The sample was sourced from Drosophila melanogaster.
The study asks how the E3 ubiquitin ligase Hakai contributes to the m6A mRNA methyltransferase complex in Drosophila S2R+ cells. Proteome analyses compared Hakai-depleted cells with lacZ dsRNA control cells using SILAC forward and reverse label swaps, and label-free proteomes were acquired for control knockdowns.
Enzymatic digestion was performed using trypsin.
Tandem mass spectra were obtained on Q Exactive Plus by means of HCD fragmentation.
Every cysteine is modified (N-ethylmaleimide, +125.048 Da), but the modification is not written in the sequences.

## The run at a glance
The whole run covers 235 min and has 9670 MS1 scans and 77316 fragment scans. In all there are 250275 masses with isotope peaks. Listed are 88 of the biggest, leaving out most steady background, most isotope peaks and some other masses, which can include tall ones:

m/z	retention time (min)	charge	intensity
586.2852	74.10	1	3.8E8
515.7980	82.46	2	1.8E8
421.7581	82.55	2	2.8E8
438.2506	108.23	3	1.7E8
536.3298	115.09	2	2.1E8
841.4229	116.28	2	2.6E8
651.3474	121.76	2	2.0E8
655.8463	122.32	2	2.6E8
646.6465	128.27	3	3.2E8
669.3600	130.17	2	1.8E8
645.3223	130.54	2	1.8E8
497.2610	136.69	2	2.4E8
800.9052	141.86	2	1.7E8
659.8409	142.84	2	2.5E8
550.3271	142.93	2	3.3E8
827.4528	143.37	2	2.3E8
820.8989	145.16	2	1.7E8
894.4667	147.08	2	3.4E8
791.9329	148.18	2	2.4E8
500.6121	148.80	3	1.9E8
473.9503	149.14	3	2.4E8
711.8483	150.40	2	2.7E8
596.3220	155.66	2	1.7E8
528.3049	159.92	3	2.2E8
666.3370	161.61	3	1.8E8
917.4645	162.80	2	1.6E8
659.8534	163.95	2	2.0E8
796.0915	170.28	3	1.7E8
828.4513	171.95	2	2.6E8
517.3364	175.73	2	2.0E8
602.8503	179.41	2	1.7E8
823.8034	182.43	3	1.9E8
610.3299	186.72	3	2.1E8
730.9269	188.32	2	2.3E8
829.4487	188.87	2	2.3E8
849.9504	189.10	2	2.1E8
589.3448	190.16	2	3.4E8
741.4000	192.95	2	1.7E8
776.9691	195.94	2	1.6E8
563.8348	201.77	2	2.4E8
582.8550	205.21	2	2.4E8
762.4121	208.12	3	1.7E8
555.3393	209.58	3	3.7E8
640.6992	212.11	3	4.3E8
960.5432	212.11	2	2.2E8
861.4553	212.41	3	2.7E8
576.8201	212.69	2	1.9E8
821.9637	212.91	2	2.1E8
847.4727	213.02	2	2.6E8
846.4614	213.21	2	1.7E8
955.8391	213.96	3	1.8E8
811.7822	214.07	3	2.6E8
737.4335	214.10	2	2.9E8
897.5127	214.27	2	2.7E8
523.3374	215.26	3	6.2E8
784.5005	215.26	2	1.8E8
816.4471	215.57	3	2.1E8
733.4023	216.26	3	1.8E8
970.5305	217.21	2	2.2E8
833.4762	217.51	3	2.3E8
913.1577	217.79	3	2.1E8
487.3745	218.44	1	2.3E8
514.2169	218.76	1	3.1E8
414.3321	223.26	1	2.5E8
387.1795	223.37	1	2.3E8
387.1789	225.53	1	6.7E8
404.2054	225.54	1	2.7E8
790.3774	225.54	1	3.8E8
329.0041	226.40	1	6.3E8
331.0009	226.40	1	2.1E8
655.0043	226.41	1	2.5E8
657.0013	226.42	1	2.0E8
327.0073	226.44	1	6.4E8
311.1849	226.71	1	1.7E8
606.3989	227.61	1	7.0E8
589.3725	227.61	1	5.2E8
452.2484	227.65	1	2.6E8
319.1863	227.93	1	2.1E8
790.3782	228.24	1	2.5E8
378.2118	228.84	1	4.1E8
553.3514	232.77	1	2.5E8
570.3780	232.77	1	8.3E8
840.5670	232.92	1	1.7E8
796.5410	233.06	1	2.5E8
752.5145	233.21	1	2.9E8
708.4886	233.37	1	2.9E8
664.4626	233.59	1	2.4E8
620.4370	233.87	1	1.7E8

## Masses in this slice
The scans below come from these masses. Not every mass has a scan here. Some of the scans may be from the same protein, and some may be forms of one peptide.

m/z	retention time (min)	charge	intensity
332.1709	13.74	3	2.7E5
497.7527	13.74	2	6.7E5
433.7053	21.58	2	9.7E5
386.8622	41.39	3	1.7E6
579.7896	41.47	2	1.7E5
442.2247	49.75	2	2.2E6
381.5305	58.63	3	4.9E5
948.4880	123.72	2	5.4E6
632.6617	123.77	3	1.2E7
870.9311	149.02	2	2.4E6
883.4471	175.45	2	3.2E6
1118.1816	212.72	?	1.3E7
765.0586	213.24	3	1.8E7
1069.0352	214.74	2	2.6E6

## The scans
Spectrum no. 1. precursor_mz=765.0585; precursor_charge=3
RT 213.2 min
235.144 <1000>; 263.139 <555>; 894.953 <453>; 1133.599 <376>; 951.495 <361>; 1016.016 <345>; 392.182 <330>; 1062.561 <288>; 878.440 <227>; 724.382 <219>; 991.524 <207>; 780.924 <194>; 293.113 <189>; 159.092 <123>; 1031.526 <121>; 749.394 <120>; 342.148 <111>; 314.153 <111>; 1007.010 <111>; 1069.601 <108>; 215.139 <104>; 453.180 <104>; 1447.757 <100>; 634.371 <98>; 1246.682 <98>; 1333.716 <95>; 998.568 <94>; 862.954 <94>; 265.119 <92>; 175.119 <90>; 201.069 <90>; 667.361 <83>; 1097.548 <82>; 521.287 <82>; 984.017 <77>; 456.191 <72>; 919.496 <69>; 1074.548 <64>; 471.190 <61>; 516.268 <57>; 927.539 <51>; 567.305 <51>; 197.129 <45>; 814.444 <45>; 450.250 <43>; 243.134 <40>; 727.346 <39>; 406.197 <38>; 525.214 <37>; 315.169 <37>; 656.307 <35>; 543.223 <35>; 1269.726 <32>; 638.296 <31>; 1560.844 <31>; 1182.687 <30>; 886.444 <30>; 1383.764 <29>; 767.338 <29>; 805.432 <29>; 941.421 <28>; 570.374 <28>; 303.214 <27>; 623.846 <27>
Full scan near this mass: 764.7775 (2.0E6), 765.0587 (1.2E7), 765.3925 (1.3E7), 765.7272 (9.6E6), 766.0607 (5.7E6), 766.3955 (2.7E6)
Marked peaks: y1 175.119 | int. EI-CO 215.139 | a2 235.144 | int. EI 243.134 | b2 263.139 | int. YE-CO 265.119 | int. YE 293.113 | y2 303.214 | int. IC-CO 314.153 | int. LNS 315.169 | int. IC 342.148 | b3 392.182 | int. YEI 406.197 | y3 450.250 | int. EIC-H2O 453.180 | int. CLN 456.191 | int. EIC 471.190 | y4 521.287 | int. CLNS 543.223 | y10++ 567.305 | y5-CH4SO 570.374 | y11++ 623.846 | y5 634.371 | y12++ 667.361 | y13++ 724.382 | y6 749.394 | y14++ 780.924 | y7-CH4SO 814.444 | y15-CH4SO++ 862.954 | y7 878.440 | y15-NH3++ 886.444 | y15++ 894.953 | y16-CH4SO++ 919.496 | y16++ 951.495 | y17-CH4SO++ 984.017 | y8 991.524 | y9-CH4SO 998.568 | y17-H2O++ 1007.010 | y17++ 1016.016 | y9 1062.561 | y10-CH4SO 1069.601 | y18++ 1097.548 | y10 1133.599 | y11-CH4SO 1182.687 | y11 1246.682 | y12 1333.716 | y13-CH4SO 1383.764 | y13 1447.757 | y14 1560.844
Best candidate: VYEICLNSLAALEDIAM(+15.99)KR
Assignment confidence: high
Protein: Uncharacterized protein, isoform C (Dmel\CG30122, E1JGL8)

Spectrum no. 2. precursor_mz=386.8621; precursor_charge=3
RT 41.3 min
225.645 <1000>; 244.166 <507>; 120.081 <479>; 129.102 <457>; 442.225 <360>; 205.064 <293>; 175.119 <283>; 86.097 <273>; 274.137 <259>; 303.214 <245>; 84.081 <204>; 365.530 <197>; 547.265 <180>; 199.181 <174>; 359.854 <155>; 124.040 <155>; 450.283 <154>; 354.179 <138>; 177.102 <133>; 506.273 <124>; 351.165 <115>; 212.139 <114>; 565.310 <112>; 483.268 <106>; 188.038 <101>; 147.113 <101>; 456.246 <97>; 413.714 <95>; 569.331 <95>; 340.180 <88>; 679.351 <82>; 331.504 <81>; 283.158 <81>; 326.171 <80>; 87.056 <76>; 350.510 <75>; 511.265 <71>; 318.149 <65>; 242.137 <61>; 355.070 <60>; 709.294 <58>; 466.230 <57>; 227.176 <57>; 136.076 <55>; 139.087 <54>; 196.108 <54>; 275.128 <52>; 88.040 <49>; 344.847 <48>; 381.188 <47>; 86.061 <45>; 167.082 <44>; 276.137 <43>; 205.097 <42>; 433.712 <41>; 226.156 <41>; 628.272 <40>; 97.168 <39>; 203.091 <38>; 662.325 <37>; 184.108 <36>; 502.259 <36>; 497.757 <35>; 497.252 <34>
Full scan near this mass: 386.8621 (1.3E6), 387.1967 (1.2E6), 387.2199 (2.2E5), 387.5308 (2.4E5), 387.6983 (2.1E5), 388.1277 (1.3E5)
Marked peaks: imm(K-NH3) 84.081 | imm(N) 87.056 | imm(D) 88.040 | imm(F) 120.081 | b3++ 167.082 | y1 175.119 | b2-CH4SO 212.139 | y3++ 225.645 | b2 276.137 | y4++ 283.158 | y2 303.214 | y5++ 340.180 | prec-CH4SO+++ 365.530 | prec-NH3+++ 381.188 | y6++ 413.714 | y7-NH3++ 433.712 | y7++ 442.225 | y3 450.283 | y8-NH3++ 497.757 | y8++ 506.273 | y4 565.310 | y5-NH3 662.325 | y5 679.351 | b6 709.294
Best candidate: M(+15.99)KGFNDFKR
Assignment confidence: high
Protein: Uncharacterized protein, isoform C (Dmel\CG30122, E1JGL8)

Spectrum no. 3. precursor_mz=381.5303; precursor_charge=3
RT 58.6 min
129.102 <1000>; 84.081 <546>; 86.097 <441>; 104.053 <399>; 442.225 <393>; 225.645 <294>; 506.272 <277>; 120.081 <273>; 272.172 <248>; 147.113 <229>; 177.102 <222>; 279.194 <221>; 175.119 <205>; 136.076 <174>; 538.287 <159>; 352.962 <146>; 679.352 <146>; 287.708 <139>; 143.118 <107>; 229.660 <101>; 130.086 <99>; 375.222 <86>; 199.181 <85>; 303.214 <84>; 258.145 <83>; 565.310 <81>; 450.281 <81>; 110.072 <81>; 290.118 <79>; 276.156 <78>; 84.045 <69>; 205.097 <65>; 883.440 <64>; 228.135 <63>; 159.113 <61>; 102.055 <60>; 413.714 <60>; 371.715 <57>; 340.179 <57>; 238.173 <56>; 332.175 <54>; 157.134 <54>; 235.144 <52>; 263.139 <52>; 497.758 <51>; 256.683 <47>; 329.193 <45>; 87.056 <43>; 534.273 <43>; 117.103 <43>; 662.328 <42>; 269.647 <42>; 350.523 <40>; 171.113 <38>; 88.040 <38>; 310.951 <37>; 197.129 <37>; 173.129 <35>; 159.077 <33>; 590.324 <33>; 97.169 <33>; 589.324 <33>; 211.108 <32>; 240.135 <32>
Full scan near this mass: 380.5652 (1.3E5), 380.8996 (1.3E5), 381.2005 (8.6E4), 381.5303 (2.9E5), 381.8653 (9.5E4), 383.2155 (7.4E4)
Compared with scan 2, this peptide measures about 16.00 Da lighter. Recurring here: that scan's y3, y3++, y4, y5, y5++, y6++, y7++ and y8++.
Marked peaks: imm(K-NH3) 84.081 | imm(N) 87.056 | imm(D) 88.040 | imm(M) 104.053 | imm(F) 120.081 | y1 175.119 | y3++ 225.645 | y2 303.214 | y5++ 340.179 | y6++ 413.714 | y7++ 442.225 | y3 450.281 | y8-NH3++ 497.758 | y8++ 506.272 | y4 565.310 | y5-NH3 662.328 | y5 679.352 | y7 883.440
Best candidate: MKGFNDFKR
Assignment confidence: high
Protein: Uncharacterized protein, isoform C (Dmel\CG30122, E1JGL8)

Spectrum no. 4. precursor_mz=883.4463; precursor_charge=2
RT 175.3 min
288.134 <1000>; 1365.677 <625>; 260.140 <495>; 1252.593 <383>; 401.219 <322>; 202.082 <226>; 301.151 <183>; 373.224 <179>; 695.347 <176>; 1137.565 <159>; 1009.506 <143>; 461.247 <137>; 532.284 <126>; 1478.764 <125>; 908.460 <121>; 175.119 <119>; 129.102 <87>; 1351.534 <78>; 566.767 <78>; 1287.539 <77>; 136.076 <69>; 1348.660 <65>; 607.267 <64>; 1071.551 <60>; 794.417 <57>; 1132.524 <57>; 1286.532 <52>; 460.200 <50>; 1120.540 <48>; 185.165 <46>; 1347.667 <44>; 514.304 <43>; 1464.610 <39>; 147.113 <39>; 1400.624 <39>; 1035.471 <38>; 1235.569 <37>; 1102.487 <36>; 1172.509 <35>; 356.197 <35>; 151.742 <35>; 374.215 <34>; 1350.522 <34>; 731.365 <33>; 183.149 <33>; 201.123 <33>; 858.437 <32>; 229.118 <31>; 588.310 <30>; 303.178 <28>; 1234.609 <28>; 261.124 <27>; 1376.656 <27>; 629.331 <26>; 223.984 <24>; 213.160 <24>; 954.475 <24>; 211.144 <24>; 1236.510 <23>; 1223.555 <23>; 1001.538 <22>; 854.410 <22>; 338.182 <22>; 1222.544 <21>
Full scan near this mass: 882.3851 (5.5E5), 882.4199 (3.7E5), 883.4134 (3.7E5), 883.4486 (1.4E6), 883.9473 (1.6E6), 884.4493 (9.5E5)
Marked peaks: imm(Y) 136.076 | y1 175.119 | int. LD-CO 201.123 | int. LD 229.118 | a2 260.140 | b2 288.134 | y2 303.178 | a3 373.224 | y3 374.215 | b3 401.219 | y4 461.247 | b4 514.304 | y5 532.284 | b5 629.331 | y6 695.347 | y13-NH3++ 731.365 | y7 794.417 | b7 858.437 | y8 908.460 | b8-H2O 954.475 | y9 1009.506 | b9 1071.551 | y10-NH3 1120.540 | y10 1137.565 | b10 1234.609 | y11-NH3 1235.569 | y11 1252.593 | y12-H2O 1347.667 | y12-NH3 1348.660 | y12 1365.677 | y13 1478.764
Best candidate: (+26.02)-NFILDQTNVYASAQR
Assignment confidence: fairly high
Protein: Uncharacterized protein, isoform C (Dmel\CG30122, E1JGL8)

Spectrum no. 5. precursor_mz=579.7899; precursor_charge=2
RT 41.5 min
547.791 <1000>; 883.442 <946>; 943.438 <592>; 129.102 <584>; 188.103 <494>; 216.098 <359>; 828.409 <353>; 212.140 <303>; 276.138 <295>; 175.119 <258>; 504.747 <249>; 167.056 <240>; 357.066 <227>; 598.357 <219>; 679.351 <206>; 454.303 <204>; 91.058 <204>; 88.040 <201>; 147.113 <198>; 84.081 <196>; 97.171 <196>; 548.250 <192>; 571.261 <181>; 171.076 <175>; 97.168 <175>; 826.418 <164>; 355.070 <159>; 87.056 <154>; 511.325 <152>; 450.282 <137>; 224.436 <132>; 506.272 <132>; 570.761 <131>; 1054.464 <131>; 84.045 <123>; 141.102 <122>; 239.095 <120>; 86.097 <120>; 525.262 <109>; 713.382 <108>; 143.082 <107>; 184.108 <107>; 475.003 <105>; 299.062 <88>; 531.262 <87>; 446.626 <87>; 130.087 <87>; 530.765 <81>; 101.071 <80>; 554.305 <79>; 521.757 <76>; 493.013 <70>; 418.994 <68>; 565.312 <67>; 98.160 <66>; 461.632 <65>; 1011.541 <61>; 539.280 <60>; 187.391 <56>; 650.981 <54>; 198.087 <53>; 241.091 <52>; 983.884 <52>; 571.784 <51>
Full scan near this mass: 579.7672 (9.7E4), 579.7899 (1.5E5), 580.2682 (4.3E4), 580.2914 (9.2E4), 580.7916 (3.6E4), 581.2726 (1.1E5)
Same neutral mass as scan 2, in a different charge state and at about the same time. The peaks in common include scan 2's b2, y1, y3, y4, y5 and y8++.
Marked peaks: imm(K-NH3) 84.081 | imm(N) 87.056 | imm(D) 88.040 | y1 175.119 | b2-CH4SO 212.140 | b2 276.138 | y3 450.282 | y8++ 506.272 | prec-CH4SO++ 547.791 | y4 565.312 | y5 679.351 | y6 826.418 | y7 883.442 | y8 1011.541
Best candidate: M(+15.99)KGFNDFKR
Assignment confidence: high
Protein: Uncharacterized protein, isoform C (Dmel\CG30122, E1JGL8)
Probable second peptide in the scan: NTDDDSGPPIK [z=2] - y1 147.113 | b2 216.098 | y4 454.303 | y5 511.325 | y6 598.357 | y7 713.382 | y8 828.409 | y9 943.438

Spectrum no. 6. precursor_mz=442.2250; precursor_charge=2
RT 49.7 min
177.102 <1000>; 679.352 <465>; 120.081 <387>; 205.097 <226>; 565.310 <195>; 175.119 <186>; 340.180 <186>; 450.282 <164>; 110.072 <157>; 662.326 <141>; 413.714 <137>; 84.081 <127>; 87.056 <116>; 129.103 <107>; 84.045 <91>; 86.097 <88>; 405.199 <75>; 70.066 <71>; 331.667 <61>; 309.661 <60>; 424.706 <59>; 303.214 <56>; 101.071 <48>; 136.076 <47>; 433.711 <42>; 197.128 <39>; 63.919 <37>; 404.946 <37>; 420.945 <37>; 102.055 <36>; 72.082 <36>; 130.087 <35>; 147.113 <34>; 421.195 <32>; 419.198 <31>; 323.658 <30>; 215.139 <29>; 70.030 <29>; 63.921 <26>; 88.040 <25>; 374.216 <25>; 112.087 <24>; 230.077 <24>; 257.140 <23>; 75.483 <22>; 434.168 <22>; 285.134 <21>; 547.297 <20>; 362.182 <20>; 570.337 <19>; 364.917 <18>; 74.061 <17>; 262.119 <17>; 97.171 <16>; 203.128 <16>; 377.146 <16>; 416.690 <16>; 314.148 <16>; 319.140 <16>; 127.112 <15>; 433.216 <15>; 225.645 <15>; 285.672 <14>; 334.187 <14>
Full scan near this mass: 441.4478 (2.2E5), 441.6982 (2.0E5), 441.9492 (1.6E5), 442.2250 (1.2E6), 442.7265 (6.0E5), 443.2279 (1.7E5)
Compared with scan 3, the neutral mass is about 259.13 Da lighter. Shared peaks include that scan's y1, y2, y3, y4, y5, y5++ and y6++.
Marked peaks: imm(K-NH3) 84.081 | imm(N) 87.056 | imm(D) 88.040 | imm(R-NH3) 112.087 | imm(F) 120.081 | y1 175.119 | a2 177.102 | b2 205.097 | int. ND 230.077 | int. FN 262.119 | y2 303.214 | b3 319.140 | y5-NH3++ 331.667 | y5++ 340.180 | int. FND 377.146 | y6-NH3++ 405.199 | y6++ 413.714 | prec-H2O++ 433.216 | prec-NH3++ 433.711 | b4 434.168 | y3 450.282 | y4-H2O 547.297 | y4 565.310 | y5-NH3 662.326 | y5 679.352
Best candidate: GFNDFKR
Assignment confidence: high
Protein: Uncharacterized protein, isoform C (Dmel\CG30122, E1JGL8)

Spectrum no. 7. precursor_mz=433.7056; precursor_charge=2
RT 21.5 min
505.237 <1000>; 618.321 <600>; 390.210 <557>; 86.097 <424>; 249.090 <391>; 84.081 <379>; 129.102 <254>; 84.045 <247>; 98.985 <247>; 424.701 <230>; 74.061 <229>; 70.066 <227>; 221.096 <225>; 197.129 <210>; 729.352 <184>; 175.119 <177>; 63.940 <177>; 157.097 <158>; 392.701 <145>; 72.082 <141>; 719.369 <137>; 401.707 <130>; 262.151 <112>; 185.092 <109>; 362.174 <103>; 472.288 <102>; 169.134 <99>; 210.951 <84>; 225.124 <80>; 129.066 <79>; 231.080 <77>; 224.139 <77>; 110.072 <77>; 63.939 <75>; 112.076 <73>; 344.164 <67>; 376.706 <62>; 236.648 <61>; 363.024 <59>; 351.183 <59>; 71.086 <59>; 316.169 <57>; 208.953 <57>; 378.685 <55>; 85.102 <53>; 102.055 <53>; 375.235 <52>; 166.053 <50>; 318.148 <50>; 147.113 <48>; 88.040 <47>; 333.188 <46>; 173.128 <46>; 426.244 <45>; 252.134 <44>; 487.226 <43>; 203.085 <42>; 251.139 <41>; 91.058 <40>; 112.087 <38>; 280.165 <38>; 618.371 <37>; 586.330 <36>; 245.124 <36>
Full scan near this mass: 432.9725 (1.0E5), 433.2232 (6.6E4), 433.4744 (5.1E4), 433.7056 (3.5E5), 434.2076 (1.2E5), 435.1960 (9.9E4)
Marked peaks: imm(T) 74.061 | imm(L/I) 86.097 | imm(D) 88.040 | imm(R-NH3) 112.087 | int. GA 129.066 | y1 175.119 | b2-CH4SO 185.092 | a2 221.096 | b2-H2O 231.080 | y2-NH3 245.124 | b2 249.090 | y2 262.151 | y3 333.188 | b3-H2O 344.164 | y7-H2O++ 351.183 | b3 362.174 | y4 390.210 | prec-CH4SO++ 401.707 | prec-H2O++ 424.701 | y5-H2O 487.226 | y5 505.237 | y6 618.321 | y7 719.369
Best candidate: M(+15.99)TIDGASR
Assignment confidence: high
Protein: Uncharacterized protein, isoform C (Dmel\CG30122, E1JGL8)

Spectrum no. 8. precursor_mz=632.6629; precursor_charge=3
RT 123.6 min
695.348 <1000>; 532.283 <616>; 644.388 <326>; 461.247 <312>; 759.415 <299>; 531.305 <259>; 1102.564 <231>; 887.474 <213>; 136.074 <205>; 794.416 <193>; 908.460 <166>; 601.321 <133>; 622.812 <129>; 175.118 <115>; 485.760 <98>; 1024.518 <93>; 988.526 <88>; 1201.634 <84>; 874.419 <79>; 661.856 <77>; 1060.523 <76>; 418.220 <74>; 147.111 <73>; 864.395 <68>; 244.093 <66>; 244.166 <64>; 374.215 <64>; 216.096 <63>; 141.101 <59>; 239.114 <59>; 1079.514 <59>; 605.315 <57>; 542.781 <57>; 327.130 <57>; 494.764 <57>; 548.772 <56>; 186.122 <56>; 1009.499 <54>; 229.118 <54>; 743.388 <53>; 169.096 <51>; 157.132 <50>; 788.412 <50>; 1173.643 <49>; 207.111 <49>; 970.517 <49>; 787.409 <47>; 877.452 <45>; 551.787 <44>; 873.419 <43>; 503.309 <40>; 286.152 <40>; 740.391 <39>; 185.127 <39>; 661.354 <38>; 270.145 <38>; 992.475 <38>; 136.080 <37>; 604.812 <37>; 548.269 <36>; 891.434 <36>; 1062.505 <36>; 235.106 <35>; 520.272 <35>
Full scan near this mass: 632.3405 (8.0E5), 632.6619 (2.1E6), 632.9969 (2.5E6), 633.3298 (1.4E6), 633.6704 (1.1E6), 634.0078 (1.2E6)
Relative to scan 4, the neutral mass is about 130.09 Da heavier. The peaks in common include scan 4's y1, y3, y4, y5, y6, y7, y8 and y9. Shifted by that mass: scan 4's b2 to 418.220 (b3 here), b3 to 531.305 (b4 here), b4 to 644.388 (b5 here), b5 to 759.415 (b6 here), b7 to 988.526 (b8 here).
Marked peaks: imm(Y) 136.074 | b2++ 136.080 | y1 175.118 | int. YA-CO 207.111 | int. TN 216.096 | int. LD 229.118 | int. YA 235.106 | int. DQ 244.093 | y2-NH3 286.152 | y3 374.215 | b3 418.220 | y4 461.247 | b8-H2O++ 485.760 | b8++ 494.764 | a4 503.309 | b4 531.305 | y5 532.283 | b9-H2O++ 542.781 | b9++ 551.787 | b10++ 601.321 | b5 644.388 | y6 695.348 | b6 759.415 | y7 794.416 | b7 887.474 | y8-NH3 891.434 | y8 908.460 | b8-H2O 970.517 | b8 988.526 | y9-NH3 992.475 | y9 1009.499 | b9 1102.564 | a10 1173.643 | b10 1201.634
Best candidate: RNFILDQTNVYASAQR
Assignment confidence: high
Protein: Uncharacterized protein, isoform C (Dmel\CG30122, E1JGL8)

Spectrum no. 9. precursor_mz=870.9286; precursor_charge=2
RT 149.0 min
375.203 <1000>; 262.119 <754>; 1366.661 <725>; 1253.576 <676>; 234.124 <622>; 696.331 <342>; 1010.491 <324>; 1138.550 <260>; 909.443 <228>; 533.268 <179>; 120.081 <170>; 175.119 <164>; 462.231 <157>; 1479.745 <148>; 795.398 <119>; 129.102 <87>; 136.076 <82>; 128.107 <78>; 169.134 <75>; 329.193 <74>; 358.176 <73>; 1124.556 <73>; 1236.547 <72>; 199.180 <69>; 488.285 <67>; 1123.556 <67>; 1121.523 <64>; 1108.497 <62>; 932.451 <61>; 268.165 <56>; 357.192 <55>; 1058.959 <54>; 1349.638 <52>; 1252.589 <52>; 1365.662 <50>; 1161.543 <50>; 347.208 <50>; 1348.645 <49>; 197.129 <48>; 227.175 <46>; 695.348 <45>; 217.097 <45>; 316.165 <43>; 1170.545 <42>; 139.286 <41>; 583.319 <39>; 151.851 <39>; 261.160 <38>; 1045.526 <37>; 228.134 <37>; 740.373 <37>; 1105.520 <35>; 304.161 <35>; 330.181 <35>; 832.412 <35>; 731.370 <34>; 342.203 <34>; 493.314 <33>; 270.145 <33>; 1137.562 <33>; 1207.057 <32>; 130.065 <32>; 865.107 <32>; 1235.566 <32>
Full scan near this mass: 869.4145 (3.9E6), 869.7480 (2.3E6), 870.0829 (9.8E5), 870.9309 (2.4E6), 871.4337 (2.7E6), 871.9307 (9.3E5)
Marked peaks: nothing assigned
Best candidate: not identified

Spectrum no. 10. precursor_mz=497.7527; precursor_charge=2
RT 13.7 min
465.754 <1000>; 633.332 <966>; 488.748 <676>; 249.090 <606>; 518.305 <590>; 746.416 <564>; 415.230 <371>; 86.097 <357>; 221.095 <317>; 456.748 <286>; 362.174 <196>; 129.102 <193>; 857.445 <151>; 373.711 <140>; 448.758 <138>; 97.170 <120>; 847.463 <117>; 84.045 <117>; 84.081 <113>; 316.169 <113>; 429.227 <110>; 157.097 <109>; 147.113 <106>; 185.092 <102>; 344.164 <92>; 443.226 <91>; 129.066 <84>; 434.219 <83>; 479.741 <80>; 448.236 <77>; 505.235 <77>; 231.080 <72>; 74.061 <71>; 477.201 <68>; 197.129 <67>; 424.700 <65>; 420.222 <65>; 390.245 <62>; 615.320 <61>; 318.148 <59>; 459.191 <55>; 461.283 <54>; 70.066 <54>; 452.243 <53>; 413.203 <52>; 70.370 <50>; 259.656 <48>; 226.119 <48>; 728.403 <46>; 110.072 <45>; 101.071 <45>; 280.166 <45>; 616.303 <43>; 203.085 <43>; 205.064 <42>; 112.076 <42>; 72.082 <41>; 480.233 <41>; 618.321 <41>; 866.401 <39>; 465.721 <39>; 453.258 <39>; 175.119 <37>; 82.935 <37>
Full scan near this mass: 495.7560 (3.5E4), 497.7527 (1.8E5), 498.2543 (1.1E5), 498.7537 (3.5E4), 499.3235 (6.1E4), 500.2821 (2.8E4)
Relative to scan 7, the neutral mass is about 128.09 Da heavier. Shared peaks include scan 7's b2 and b3. Shifted by that mass: that scan's y2 to 390.245 (y3 here), y3 to 461.283 (y4 here), y4 to 518.305 (y5 here), y5 to 633.332 (y6 here), y6 to 746.416 (y7 here).
Marked peaks: imm(T) 74.061 | imm(K-NH3) 84.081 | imm(L/I) 86.097 | int. GA-CO 101.071 | int. GA 129.066 | y1-H2O 129.102 | y1 147.113 | b2-CH4SO 185.092 | a2 221.095 | b2-H2O 231.080 | b2 249.090 | y5++ 259.656 | b3-H2O 344.164 | b3 362.174 | y7++ 373.711 | y3 390.245 | b4-CH4SO 413.203 | y8-H2O++ 415.230 | b8++ 424.700 | b4-H2O 459.191 | y4 461.283 | prec-CH4SO++ 465.754 | b4 477.201 | prec-H2O++ 488.748 | y5 518.305 | y6-H2O 615.320 | y6-NH3 616.303 | y6 633.332 | y7-H2O 728.403 | y7 746.416 | y8 847.463
Best candidate: M(+15.99)TIDGASRK
Assignment confidence: high
Protein: Uncharacterized protein, isoform C (Dmel\CG30122, E1JGL8)

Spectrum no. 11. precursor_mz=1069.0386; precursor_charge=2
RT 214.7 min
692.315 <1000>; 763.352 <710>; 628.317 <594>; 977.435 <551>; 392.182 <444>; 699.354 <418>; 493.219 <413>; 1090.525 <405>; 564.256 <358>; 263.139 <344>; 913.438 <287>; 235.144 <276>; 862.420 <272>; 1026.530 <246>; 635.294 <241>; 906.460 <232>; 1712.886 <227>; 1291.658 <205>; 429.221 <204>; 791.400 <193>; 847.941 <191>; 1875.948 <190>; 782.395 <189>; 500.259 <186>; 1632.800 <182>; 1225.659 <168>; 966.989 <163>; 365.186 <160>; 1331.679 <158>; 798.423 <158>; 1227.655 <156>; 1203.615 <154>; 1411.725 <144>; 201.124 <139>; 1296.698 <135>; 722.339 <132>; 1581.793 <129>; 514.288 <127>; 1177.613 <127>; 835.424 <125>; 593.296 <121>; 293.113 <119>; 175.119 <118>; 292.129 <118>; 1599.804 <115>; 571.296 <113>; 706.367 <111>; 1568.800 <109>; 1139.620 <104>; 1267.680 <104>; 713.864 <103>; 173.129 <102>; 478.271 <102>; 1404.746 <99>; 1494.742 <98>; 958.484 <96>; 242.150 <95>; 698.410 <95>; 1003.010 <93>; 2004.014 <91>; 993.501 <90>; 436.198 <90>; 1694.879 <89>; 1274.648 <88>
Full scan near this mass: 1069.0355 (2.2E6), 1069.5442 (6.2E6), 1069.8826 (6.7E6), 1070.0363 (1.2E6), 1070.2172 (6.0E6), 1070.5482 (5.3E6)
Relative to scan 1, the neutral mass is about 156.09 Da lighter. Shared peaks include that scan's b2 and b3. Shifted by that mass: scan 1's y5 to 478.271 (y4 here), y6 to 593.296 (y5 here), y7 to 722.339 (y6 here), y8 to 835.424 (y7 here), y9 to 906.460 (y8 here).
Marked peaks: a2 235.144 | b2 263.139 | y3 365.186 | b3 392.182 | y4 478.271 | y5 593.296 | y6 722.339 | y7 835.424 | y8 906.460 | y11 1177.613 | y12-CH4SO 1227.655 | y12 1291.658 | y13 1404.746 | y14-CH4SO 1568.800 | y14 1632.800
Best candidate: VYEICLNSLAALEDIAM(+15.99)K
Assignment confidence: fairly high
Protein: Uncharacterized protein, isoform C (Dmel\CG30122, E1JGL8)

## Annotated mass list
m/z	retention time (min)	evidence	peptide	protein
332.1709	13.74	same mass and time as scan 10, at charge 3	M(+15.99)TIDGASRK	Uncharacterized protein, isoform C (E1JGL8)
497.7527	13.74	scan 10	M(+15.99)TIDGASRK	Uncharacterized protein, isoform C (E1JGL8)
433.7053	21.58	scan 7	M(+15.99)TIDGASR	Uncharacterized protein, isoform C (E1JGL8)
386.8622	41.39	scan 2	M(+15.99)KGFNDFKR	Uncharacterized protein, isoform C (E1JGL8)
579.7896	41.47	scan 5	M(+15.99)KGFNDFKR	Uncharacterized protein, isoform C (E1JGL8)
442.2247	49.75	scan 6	GFNDFKR	Uncharacterized protein, isoform C (E1JGL8)
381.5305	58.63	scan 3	MKGFNDFKR	Uncharacterized protein, isoform C (E1JGL8)
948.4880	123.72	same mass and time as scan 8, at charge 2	RNFILDQTNVYASAQR	Uncharacterized protein, isoform C (E1JGL8)
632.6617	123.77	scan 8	RNFILDQTNVYASAQR	Uncharacterized protein, isoform C (E1JGL8)
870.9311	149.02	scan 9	unknown	-
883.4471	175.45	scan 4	(+26.02)-NFILDQTNVYASAQR	Uncharacterized protein, isoform C (E1JGL8)
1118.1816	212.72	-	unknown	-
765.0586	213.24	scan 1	VYEICLNSLAALEDIAM(+15.99)KR	Uncharacterized protein, isoform C (E1JGL8)
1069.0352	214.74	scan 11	VYEICLNSLAALEDIAM(+15.99)K	Uncharacterized protein, isoform C (E1JGL8)

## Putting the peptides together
- Scans 1, 2, 3, 4, 5, 6, 7, 8, 10 and 11: 8 peptides of Uncharacterized protein, isoform C (Dmel\CG30122, E1JGL8). These scans cover residues 748-756, 766-784, 786-801 and 804-812 of its 1272 residues.